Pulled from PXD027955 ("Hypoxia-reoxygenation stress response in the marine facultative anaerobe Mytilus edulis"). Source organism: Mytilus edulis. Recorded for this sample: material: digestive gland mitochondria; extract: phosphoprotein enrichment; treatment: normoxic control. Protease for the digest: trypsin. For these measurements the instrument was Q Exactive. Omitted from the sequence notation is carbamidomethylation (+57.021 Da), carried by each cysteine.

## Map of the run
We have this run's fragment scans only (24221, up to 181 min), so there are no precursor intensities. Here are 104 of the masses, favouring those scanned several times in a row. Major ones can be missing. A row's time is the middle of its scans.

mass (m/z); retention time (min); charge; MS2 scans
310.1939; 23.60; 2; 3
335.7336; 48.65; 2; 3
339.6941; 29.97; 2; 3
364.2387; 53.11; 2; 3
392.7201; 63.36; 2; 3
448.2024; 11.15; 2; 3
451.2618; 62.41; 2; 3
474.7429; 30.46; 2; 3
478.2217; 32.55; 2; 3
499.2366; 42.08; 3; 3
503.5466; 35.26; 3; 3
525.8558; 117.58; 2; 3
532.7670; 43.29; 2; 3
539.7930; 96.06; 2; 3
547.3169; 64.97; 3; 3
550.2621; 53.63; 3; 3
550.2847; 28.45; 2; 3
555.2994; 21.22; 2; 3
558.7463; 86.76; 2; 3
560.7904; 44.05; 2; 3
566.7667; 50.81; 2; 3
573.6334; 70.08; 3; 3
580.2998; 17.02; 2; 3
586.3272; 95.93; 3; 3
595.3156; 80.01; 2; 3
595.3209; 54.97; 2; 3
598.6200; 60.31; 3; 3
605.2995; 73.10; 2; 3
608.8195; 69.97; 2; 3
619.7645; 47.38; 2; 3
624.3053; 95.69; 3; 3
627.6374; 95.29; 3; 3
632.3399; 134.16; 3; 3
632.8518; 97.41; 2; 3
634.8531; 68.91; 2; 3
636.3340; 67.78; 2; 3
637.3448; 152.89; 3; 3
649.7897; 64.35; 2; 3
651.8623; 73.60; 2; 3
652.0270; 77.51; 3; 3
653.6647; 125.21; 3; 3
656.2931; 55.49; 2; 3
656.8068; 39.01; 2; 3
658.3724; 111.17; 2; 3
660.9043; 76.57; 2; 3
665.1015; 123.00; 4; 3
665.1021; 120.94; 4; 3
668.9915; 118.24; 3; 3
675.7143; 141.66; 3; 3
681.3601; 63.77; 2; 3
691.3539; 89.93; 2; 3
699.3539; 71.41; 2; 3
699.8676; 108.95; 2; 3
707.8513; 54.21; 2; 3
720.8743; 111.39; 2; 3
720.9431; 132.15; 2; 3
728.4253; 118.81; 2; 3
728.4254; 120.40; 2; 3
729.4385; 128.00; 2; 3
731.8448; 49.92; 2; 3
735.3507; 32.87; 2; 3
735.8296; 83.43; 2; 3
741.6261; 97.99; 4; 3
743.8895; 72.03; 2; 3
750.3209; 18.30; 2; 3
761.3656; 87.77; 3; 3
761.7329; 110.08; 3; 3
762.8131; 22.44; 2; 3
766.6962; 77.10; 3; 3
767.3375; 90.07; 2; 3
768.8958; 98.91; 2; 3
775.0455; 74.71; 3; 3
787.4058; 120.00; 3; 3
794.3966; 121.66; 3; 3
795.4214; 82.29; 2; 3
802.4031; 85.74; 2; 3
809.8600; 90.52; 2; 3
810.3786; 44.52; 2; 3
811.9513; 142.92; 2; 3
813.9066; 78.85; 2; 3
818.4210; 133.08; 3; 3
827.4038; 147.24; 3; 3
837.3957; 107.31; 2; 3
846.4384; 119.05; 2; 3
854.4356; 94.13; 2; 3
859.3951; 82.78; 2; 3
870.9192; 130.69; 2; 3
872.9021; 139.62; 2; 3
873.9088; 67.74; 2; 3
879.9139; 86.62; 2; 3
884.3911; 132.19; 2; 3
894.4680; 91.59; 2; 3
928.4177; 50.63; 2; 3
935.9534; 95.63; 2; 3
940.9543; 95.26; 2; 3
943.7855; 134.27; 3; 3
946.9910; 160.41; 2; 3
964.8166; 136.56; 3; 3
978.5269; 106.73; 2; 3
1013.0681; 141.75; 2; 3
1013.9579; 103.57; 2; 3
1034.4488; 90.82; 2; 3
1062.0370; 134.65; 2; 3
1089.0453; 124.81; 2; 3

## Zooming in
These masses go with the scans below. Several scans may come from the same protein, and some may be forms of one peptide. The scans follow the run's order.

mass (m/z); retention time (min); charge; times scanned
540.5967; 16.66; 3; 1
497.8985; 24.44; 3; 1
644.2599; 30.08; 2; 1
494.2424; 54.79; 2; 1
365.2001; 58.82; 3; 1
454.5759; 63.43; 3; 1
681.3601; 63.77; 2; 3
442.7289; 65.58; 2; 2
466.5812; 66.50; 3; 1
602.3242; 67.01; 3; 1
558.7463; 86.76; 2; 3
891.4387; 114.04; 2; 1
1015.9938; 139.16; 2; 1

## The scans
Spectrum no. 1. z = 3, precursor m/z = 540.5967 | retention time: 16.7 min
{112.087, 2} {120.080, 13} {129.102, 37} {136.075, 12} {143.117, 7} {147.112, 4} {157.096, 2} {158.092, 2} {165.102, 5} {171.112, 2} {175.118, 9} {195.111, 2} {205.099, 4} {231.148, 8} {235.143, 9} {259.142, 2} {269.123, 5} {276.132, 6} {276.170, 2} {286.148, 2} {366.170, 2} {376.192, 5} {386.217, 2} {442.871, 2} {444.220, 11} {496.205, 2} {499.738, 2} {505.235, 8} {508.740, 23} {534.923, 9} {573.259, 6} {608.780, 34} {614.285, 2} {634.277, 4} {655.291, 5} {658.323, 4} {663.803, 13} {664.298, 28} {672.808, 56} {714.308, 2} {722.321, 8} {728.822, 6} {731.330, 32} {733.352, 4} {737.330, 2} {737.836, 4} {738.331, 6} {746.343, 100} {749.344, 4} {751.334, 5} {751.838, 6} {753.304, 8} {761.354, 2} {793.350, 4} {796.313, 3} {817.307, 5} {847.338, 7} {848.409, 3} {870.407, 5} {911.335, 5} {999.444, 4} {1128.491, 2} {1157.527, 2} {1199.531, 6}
Ion assignments: 175.12 [y1 +R] | 376.19 [y3 +NS] | 505.24 [y4 +E] | 634.28 [y5 +E] | 731.33 [y6 +P] | 366.17 [y6²⁺] | 444.22 [y7²⁺ +R] | 508.74 [y8²⁺ +E] | 573.26 [y9²⁺ +E] | 608.78 [y10²⁺ +A] | 672.81 [y11²⁺ +Q] | 746.34 [y12²⁺ +F] | 276.17 [b2 +KF] | 733.35 [b6] | 158.09 [y1-NH3] | 714.31 [y6-NH3] | 870.41 [y7-NH3] | 999.44 [y8-NH3] | 499.74 [y8-H2O²⁺] | 1128.49 [y9-NH3] | 1199.53 [y10-NH3] | 663.80 [y11-H2O²⁺] | 664.30 [y11-NH3²⁺] | 737.33 [y12-H2O²⁺] | 737.84 [y12-NH3²⁺] | 259.14 [b2-NH3] | 386.22 [b3-H2O] | 614.29 [b10-NH3²⁺] | 534.92 [precursor-NH3³⁺] | 276.13 [internal FQ] | 286.15 [internal ER] | 112.09 [immonium R-NH3] | 120.08 [immonium F] | 738.33 [y12-NH3²⁺ iso1]
Possible identities:
* KFQAEERPEENSR 99%

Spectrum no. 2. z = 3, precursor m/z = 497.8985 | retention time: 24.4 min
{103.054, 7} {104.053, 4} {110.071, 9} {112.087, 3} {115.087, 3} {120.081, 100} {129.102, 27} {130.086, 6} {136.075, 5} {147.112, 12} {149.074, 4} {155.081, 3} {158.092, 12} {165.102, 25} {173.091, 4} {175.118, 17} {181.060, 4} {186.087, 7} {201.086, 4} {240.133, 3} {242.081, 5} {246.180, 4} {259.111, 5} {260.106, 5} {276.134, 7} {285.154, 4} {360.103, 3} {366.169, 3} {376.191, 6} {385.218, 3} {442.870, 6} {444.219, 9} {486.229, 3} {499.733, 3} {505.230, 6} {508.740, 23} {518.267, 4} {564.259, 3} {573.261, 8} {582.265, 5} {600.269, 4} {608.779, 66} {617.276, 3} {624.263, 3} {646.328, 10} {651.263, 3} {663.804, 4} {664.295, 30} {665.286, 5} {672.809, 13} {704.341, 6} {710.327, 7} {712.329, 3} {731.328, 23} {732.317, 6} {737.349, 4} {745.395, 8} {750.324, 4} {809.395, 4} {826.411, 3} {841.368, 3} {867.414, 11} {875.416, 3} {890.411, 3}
Against scan 1, this peptide measures about 128.09 Da lighter. The peaks in common include that scan's y4, y6, y6²⁺, y7²⁺, y8²⁺, y9²⁺, y10²⁺ and y11²⁺.
Ion assignments: 175.12 [y1 +R] | 376.19 [y3 +NS] | 505.23 [y4 +E] | 731.33 [y6 +PE] | 366.17 [y6²⁺] | 444.22 [y7²⁺ +R] | 508.74 [y8²⁺ +E] | 573.26 [y9²⁺ +E] | 608.78 [y10²⁺ +A] | 672.81 [y11²⁺ +Q] | 276.13 [b2 +FQ] | 158.09 [y1-NH3] | 499.73 [y8-H2O²⁺] | 564.26 [y9-H2O²⁺] | 600.27 [y10-NH3²⁺] | 663.80 [y11-H2O²⁺] | 664.30 [y11-NH3²⁺] | 259.11 [b2-NH3] | 173.09 [internal AE-CO] | 201.09 [internal AE] | 486.23 [internal AEER] | 112.09 [immonium R-NH3] | 120.08 [immonium F]
Possible identities:
* FQAEERPEENSR 99%

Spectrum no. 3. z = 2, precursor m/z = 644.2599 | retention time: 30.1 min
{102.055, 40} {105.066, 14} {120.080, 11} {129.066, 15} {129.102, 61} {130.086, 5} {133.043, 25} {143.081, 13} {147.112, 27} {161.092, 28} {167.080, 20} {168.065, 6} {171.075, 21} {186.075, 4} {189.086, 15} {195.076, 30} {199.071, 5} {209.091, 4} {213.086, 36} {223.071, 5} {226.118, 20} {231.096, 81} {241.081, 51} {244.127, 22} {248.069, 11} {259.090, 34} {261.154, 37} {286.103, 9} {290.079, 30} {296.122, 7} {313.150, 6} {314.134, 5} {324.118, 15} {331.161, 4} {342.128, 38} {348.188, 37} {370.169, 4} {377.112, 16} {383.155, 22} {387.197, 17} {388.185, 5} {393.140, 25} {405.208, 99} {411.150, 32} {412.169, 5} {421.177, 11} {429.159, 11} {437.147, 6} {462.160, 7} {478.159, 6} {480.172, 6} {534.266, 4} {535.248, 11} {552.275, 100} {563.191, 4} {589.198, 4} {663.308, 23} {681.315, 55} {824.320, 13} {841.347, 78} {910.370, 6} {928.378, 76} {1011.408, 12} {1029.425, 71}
Ion assignments: 147.11 [y1 +K] | 261.15 [y2 +N] | 348.19 [y3 +S] | 405.21 [y4 +G] | 552.28 [y5 +F] | 681.32 [y6 +E] | 841.35 [y7 +C] | 421.18 [y7²⁺] | 928.38 [y8 +S] | 1029.43 [y9 +T] | 259.09 [b2 +EE] | 129.10 [y1-H2O] | 130.09 [y1-NH3] | 244.13 [y2-NH3] | 331.16 [y3-NH3] | 387.20 [y4-H2O] | 388.19 [y4-NH3] | 534.27 [y5-H2O] | 535.25 [y5-NH3] | 663.31 [y6-H2O] | 824.32 [y7-NH3] | 412.17 [y7-H2O²⁺] | 910.37 [y8-H2O] | 1011.41 [y9-H2O] | 241.08 [b2-H2O] | 342.13 [b3-H2O] | 429.16 [b4-H2O] | 102.06 [a1] | 231.10 [a2] | 161.09 [internal TS-CO] | 171.08 [internal TS-H2O] | 189.09 [internal TS] | 248.07 [internal SC] | 290.08 [internal CE] | 377.11 [internal SCE] | 437.15 [internal CEF] | 478.16 [internal ETSC] | 120.08 [immonium F] | 133.04 [immonium C(cam)]
Possible identities:
* EETSCEFGSNK 99%

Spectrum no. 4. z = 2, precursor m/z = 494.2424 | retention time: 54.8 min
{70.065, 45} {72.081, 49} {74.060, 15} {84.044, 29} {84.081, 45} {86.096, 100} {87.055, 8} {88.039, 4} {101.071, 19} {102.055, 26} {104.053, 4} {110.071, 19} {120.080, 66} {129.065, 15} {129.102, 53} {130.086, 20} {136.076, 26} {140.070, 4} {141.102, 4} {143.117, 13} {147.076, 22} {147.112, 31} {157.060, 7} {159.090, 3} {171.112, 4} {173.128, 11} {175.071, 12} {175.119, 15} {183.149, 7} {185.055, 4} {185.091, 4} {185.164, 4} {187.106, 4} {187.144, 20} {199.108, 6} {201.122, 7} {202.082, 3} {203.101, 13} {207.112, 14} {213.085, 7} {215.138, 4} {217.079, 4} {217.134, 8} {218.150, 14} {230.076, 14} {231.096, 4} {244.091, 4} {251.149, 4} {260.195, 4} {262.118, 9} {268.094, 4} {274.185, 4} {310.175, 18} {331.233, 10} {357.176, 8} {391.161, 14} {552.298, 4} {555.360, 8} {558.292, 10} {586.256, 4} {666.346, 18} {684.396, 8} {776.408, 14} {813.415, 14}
Ion assignments: 147.11 [y1 +K] | 310.18 [y2 +Y] | 552.30 [y4 +EI] | 666.35 [y5 +N] | 813.42 [y6 +F] | 175.07 [b2 +SS] | 129.10 [y1-H2O] | 130.09 [y1-NH3] | 157.06 [b2-H2O] | 147.08 [a2] | 357.18 [internal NEI] | 391.16 [internal FNE] | 84.04 [immonium E-H2O] | 84.08 [immonium K-NH3] | 86.10 [immonium L/I] | 87.06 [immonium N] | 102.06 [immonium E] | 120.08 [immonium F] | 136.08 [immonium Y]
Possible identities:
* SSFNEIYK 99%

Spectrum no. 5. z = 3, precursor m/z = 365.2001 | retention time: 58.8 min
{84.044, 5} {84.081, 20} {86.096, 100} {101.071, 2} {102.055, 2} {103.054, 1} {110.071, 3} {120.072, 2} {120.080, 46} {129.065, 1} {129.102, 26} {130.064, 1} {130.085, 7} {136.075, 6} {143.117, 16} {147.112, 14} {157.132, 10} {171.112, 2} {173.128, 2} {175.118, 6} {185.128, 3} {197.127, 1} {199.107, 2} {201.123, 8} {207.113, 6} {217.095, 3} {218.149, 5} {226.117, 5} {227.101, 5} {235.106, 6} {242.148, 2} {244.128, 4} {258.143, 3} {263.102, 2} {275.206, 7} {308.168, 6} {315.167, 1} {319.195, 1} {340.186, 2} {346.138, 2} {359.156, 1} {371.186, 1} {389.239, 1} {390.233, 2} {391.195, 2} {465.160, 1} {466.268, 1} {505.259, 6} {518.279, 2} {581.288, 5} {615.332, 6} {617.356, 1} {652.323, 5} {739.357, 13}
Ion assignments: 147.11 [y1 +K] | 275.21 [y2 +K] | 390.23 [y3 +D] | 505.26 [y4 +D] | 652.32 [y5 +F] | 739.36 [y6 +S] | 185.13 [b2 +LA] | 242.15 [b3 +G] | 129.10 [y1-H2O] | 130.09 [y1-NH3] | 244.13 [y4-H2O²⁺] | 157.13 [a2] | 101.07 [internal AG-CO] | 129.07 [internal AG] | 143.12 [internal GL-CO] | 171.11 [internal GL] | 173.13 [internal LS-CO] | 201.12 [internal LS] | 207.11 [internal SF-CO] | 217.10 [internal SF-H2O] | 235.11 [internal SF] | 258.14 [internal GLS] | 263.10 [internal FD] | 359.16 [internal DDK] | 465.16 [internal SFDD] | 84.08 [immonium K-NH3] | 86.10 [immonium L/I] | 120.08 [immonium F]
Possible identities:
* LAGLSFDDKK 99%

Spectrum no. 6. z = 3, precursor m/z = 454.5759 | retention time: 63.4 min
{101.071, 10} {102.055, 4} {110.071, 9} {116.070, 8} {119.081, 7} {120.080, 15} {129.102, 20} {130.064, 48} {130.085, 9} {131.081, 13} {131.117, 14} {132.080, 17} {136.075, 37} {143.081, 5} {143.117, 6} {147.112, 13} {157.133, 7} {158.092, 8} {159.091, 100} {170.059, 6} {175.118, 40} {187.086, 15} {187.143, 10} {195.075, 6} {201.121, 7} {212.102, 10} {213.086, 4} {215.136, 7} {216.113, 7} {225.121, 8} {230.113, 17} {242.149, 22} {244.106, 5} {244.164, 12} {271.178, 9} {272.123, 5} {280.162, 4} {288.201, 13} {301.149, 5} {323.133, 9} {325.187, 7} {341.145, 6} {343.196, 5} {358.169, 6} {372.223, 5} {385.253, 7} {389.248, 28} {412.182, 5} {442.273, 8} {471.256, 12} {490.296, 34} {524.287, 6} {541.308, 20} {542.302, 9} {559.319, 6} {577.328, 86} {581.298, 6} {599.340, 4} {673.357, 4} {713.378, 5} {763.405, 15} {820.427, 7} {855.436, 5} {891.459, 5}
Ion assignments: 175.12 [y1 +R] | 288.20 [y2 +L] | 389.25 [y3 +T] | 490.30 [y4 +T] | 577.33 [y5 +S] | 763.41 [y6 +W] | 820.43 [y7 +G] | 891.46 [y8 +A] | 242.15 [b2 +IQ] | 343.20 [b3 +T] | 471.26 [b4 +Q] | 158.09 [y1-NH3] | 271.18 [y2-NH3] | 372.22 [y3-NH3] | 559.32 [y5-H2O] | 280.16 [y5-H2O²⁺] | 225.12 [b2-NH3] | 325.19 [b3-H2O] | 581.30 [b6-H2O] | 187.14 [internal TL-CO] | 212.10 [internal QT-H2O] | 215.14 [internal TL] | 216.11 [internal GW-CO] | 230.11 [internal QT] | 244.11 [internal GW] | 301.15 [internal TQA] | 358.17 [internal QTQ] | 101.07 [immonium Q] | 159.09 [immonium W]
Possible identities:
* IQTQAGWSTTLR 99%

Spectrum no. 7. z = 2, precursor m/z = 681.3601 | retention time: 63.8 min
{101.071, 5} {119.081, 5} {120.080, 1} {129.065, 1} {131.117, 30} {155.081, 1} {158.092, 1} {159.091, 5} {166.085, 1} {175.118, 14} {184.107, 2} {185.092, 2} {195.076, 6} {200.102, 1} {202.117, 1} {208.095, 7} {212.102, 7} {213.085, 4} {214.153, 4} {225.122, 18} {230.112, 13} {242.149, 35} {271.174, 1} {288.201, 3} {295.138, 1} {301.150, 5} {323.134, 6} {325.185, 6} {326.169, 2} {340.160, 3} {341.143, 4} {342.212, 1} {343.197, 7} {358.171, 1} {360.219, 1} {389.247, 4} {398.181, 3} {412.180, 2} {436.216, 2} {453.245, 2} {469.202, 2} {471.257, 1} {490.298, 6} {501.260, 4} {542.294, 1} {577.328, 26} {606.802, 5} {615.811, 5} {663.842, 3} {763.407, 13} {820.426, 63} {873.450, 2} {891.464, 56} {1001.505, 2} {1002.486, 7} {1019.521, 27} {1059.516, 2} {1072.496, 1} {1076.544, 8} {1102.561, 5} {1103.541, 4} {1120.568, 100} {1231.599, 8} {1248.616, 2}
Same neutral mass as scan 6, at another charge and at about the same time. Recurring here: scan 6's y1, y2, y3, y4, y5, y6, y7 and y8.
Ion assignments: 175.12 [y1 +R] | 288.20 [y2 +L] | 389.25 [y3 +T] | 490.30 [y4 +T] | 577.33 [y5 +S] | 763.41 [y6 +W] | 820.43 [y7 +G] | 891.46 [y8 +A] | 1019.52 [y9 +Q] | 1120.57 [y10 +T] | 1248.62 [y11 +Q] | 242.15 [b2 +IQ] | 343.20 [b3 +T] | 471.26 [b4 +Q] | 542.29 [b5 +A] | 158.09 [y1-NH3] | 271.17 [y2-NH3] | 873.45 [y8-H2O] | 1001.51 [y9-H2O] | 1002.49 [y9-NH3] | 501.26 [y9-H2O²⁺] | 1102.56 [y10-H2O] | 1103.54 [y10-NH3] | 1231.60 [y11-NH3] | 615.81 [y11-H2O²⁺] | 225.12 [b2-NH3] | 325.19 [b3-H2O] | 326.17 [b3-NH3] | 453.25 [b4-H2O] | 214.15 [a2] | 129.07 [internal AG] | 200.10 [internal QA] | 202.12 [internal QT-CO] | 212.10 [internal QT-H2O] | 230.11 [internal QT] | 301.15 [internal TQA] | 340.16 [internal QTQ-H2O] | 358.17 [internal QTQ] | 101.07 [immonium Q] | 159.09 [immonium W]
Possible identities:
* IQTQAGWSTTLR 99%

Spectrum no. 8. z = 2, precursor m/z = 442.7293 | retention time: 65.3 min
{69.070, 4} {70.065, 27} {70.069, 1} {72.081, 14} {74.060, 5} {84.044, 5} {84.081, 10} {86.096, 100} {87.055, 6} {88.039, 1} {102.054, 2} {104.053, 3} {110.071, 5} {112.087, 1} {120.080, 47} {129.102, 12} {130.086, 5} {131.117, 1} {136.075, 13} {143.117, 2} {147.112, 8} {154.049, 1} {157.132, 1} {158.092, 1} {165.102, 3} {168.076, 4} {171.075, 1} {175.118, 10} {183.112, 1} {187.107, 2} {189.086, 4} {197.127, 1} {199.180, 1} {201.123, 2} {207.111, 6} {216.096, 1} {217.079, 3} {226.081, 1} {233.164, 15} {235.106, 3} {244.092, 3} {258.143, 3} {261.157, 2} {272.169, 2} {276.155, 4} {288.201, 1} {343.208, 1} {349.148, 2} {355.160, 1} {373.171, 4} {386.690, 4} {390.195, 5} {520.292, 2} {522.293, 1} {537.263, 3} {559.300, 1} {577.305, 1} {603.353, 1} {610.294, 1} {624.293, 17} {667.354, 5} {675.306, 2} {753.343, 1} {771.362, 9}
Ion assignments: 147.11 [y1 +K] | 276.16 [y2 +E] | 390.20 [y3 +N] | 537.26 [y4 +F] | 624.29 [y5 +S] | 771.36 [y6 +F] | 261.16 [b2 +IF] | 129.10 [y1-H2O] | 130.09 [y1-NH3] | 258.14 [y2-H2O] | 373.17 [y3-NH3] | 233.16 [a2] | 207.11 [internal FS-CO] | 216.10 [internal NE-CO] | 226.08 [internal NE-H2O] | 235.11 [internal FS] | 244.09 [internal NE] | 349.15 [internal SFN] | 84.04 [immonium E-H2O] | 84.08 [immonium K-NH3] | 86.10 [immonium L/I] | 87.06 [immonium N] | 102.05 [immonium E] | 120.08 [immonium F]
Possible identities:
* IFSFNEK 90%

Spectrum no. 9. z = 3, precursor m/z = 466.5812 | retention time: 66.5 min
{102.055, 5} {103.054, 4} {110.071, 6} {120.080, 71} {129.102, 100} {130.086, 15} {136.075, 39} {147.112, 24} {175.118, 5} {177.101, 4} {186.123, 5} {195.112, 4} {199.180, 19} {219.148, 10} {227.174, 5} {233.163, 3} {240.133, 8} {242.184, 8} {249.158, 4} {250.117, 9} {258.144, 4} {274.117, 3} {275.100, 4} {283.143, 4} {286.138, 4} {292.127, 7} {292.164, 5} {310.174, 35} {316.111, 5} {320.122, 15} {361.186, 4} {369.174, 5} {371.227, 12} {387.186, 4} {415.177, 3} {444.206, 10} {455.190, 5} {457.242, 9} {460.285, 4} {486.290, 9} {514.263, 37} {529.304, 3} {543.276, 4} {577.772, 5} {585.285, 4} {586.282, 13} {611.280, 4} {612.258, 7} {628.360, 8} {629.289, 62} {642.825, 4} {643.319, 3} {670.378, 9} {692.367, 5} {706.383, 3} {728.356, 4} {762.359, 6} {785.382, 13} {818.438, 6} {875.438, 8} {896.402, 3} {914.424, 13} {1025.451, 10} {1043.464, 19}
Ion assignments: 147.11 [y1 +K] | 310.17 [y2 +Y] | 457.24 [y3 +F] | 514.26 [y4 +G] | 629.29 [y5 +N[Deamidated]] | 728.36 [y6 +V] | 785.38 [y7 +G] | 914.42 [y8 +E] | 1043.46 [y9 +E] | 586.28 [y10²⁺ +K] | 642.83 [y11²⁺ +L] | 227.17 [b2 +IL] | 670.38 [b6] | 129.10 [y1-H2O] | 130.09 [y1-NH3] | 292.16 [y2-H2O] | 612.26 [y5-NH3] | 1025.45 [y9-H2O] | 577.77 [y10-NH3²⁺] | 199.18 [a2] | 240.13 [internal KE-H2O] | 242.18 [internal LK] | 258.14 [internal KE] | 286.14 [internal EGV] | 316.11 [internal EEG] | 320.12 [internal N[Deamidated]GF] | 369.17 [internal KEE-H2O] | 371.23 [internal LKE] | 387.19 [internal KEE] | 415.18 [internal EEGV] | 444.21 [internal KEEG] | 102.06 [immonium E] | 120.08 [immonium F] | 136.08 [immonium Y]
Possible identities:
* ILKEEGVN[Deamidated]GFYK 99%

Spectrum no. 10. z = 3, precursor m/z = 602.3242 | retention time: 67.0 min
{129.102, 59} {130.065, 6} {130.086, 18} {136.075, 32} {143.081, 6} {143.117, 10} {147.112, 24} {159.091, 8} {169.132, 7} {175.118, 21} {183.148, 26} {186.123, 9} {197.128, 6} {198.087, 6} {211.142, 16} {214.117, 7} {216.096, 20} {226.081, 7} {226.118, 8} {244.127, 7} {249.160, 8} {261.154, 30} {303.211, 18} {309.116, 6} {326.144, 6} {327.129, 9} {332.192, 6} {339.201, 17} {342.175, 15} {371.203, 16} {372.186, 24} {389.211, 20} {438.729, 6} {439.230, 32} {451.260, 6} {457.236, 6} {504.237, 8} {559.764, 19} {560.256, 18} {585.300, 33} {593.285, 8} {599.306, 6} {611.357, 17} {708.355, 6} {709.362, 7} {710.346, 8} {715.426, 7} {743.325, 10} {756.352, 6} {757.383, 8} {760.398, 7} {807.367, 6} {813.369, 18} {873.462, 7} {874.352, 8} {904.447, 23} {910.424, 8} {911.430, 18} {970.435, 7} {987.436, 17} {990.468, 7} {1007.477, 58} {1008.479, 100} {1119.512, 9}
Ion assignments: 147.11 [y1 +K] | 261.15 [y2 +N] | 332.19 [y3 +A] | 451.26 [y8²⁺] | 757.38 [b6] | 904.45 [b7 +F] | 129.10 [y1-H2O] | 130.09 [y1-NH3] | 244.13 [y2-NH3] | 211.14 [b2-NH3]
Possible identities:
* VKDREEFPM[Oxidation]ILVANK 90%

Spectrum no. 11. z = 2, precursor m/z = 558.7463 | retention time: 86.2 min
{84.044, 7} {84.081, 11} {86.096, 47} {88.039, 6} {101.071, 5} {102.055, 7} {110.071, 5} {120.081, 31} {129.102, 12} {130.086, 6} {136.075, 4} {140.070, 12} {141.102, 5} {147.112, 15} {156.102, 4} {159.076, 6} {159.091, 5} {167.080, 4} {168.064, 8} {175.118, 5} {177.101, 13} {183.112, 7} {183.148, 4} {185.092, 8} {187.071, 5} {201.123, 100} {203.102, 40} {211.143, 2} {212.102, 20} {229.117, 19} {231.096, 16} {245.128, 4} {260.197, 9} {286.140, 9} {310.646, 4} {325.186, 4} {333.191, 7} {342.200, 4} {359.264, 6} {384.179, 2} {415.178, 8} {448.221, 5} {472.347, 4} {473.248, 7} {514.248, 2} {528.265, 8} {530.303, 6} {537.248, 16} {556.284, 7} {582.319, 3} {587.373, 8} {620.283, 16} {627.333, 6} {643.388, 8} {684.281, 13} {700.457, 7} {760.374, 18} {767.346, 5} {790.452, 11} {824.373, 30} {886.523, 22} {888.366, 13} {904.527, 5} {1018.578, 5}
Ion assignments: 147.11 [y1 +K] | 333.19 [y2 +W] | 537.25 [y4 +GM[Oxidation]] | 684.28 [y5 +M[Oxidation]] | 888.37 [y7 +GF] | 229.12 [b2 +DL] | 286.14 [b3 +G] | 129.10 [y1-H2O] | 130.09 [y1-NH3] | 473.25 [y4-CH4SO] | 620.28 [y5-CH4SO] | 767.35 [y6-CH4SO] | 824.37 [y7-CH4SO] | 88.04 [a1] | 201.12 [a2] | 84.08 [immonium K-NH3] | 86.10 [immonium L/I] | 120.08 [immonium F] | 159.09 [immonium W]
Possible identities:
* DLGFM[Oxidation]GM[Oxidation]WK 99%

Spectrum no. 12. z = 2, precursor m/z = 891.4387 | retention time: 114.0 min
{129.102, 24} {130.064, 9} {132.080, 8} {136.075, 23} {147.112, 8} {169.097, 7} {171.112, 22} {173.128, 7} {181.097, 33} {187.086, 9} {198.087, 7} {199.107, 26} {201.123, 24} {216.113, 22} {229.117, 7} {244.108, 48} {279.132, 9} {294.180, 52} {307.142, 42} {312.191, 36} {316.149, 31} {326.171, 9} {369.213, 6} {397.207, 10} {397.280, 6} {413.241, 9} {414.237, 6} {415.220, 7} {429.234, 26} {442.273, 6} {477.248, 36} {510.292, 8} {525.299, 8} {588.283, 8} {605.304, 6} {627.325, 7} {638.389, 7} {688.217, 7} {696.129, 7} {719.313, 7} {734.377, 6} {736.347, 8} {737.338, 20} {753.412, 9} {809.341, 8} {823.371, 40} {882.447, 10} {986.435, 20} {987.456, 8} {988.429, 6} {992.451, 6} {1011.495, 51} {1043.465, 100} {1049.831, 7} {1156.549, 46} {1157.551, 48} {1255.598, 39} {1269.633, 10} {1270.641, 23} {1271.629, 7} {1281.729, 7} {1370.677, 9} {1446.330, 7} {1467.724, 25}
Ion assignments: 147.11 [y1 +K] | 307.14 [y2 +C] | 477.25 [y4 +GI] | 605.30 [y5 +Q] | 736.35 [y6 +M] | 823.37 [y7 +S] | 986.44 [y8 +Y] | 1043.47 [y9 +G] | 1156.55 [y10 +I] | 1269.63 [y11 +L] | 1370.68 [y12 +T] | 1467.72 [y13 +P] | 734.38 [y13²⁺] | 244.11 [b2 +GW] | 129.10 [y1-H2O] | 588.28 [y5-NH3] | 719.31 [y6-NH3] | 216.11 [a2] | 169.10 [internal AP] | 171.11 [internal IG] | 181.10 [internal PT-H2O] | 199.11 [internal PT] | 294.18 [internal PTL-H2O] | 312.19 [internal PTL] | 136.08 [immonium Y] | 1157.55 [y10 iso1]
Possible identities:
* GWAPTLIGYSMQGICK 99%

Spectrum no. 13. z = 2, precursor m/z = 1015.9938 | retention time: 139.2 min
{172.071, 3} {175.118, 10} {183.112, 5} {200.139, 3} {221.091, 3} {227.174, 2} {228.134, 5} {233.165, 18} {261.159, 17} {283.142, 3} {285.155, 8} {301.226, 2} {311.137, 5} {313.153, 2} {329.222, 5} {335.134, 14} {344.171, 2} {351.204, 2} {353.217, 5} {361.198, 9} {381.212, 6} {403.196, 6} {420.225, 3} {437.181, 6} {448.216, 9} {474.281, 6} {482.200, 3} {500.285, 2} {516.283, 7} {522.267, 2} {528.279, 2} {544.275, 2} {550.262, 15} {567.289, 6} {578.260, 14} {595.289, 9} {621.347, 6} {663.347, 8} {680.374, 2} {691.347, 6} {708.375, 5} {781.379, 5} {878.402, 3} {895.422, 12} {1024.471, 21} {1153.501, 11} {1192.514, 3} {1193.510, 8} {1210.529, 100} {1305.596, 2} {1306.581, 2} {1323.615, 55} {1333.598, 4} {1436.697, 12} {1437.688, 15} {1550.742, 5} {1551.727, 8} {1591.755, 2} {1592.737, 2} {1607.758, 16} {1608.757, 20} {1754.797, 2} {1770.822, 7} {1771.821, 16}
Ion assignments: 175.12 [y1 +R] | 361.20 [y2 +W] | 474.28 [y3 +L] | 621.35 [y4 +F] | 781.38 [y5 +C] | 895.42 [y6 +N] | 1024.47 [y7 +E] | 1153.50 [y8 +E] | 1210.53 [y9 +G] | 1323.62 [y10 +L] | 1436.70 [y11 +L] | 1550.74 [y12 +N] | 1607.76 [y13 +G] | 1770.82 [y14 +Y] | 261.16 [b2 +IF] | 595.29 [b5 +YGN] | 708.38 [b6 +L] | 344.17 [y2-NH3] | 878.40 [y6-NH3] | 1192.51 [y9-H2O] | 1193.51 [y9-NH3] | 1305.60 [y10-H2O] | 1306.58 [y10-NH3] | 578.26 [b5-NH3] | 691.35 [b6-NH3] | 233.17 [a2] | 567.29 [a5] | 680.37 [a6] | 172.07 [internal GN] | 200.14 [internal NL-CO] | 221.09 [internal YG] | 227.17 [internal LL] | 228.13 [internal NL] | 283.14 [internal FY-CO] | 285.16 [internal GNL] | 311.14 [internal FY] | 335.13 [internal YGN] | 448.22 [internal YGNL] | 482.20 [internal FYGN] | 1608.76 [y13 iso1]
Possible identities:
* IFYGNLLGEENCFLWR 99%

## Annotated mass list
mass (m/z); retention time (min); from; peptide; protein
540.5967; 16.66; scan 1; KFQAEERPEENSR; RRAS2 (A0A8S3QG56)
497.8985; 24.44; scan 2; FQAEERPEENSR; RRAS2 (A0A8S3QG56)
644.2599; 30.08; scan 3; EETSCEFGSNK; SLC25A3 (A0A8S3VLU2)
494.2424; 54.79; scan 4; SSFNEIYK; RRAS2 (A0A8S3QG56)
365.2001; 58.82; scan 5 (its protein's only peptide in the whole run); LAGLSFDDKK; WH1 domain-containing protein (A0A8S3SFY1) (rests on one peptide)
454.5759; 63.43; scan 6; IQTQAGWSTTLR; SLC25A3 (A0A8S3VLU2)
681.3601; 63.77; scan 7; IQTQAGWSTTLR; SLC25A3 (A0A8S3VLU2)
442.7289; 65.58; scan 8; IFSFNEK; -
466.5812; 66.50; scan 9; ILKEEGVN[Deamidated]GFYK; SLC25A3 (A0A8S3VLU2)
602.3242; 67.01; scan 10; VKDREEFPM[Oxidation]ILVANK; RRAS2 (A0A8S3QG56)
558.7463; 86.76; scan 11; DLGFM[Oxidation]GM[Oxidation]WK; SLC25A3 (A0A8S3VLU2)
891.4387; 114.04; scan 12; GWAPTLIGYSMQGICK; SLC25A3 (A0A8S3VLU2)
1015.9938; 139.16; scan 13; IFYGNLLGEENCFLWR; SLC25A3 (A0A8S3VLU2)

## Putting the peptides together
- Scans 1, 2, 4 and 10: 4 peptides of RRAS2 (MEDL_10240, A0A8S3QG56). These scans cover residues 98-105, 113-127 and 176-188 of its 202 residues.
- Scans 3, 6, 7, 9, 11, 12 and 13: 6 peptides of SLC25A3 (MEDL_67420, A0A8S3VLU2). These scans cover residues 97-107, 166-181, 190-205, 234-245, 251-262 and 349-357 of its 404 residues.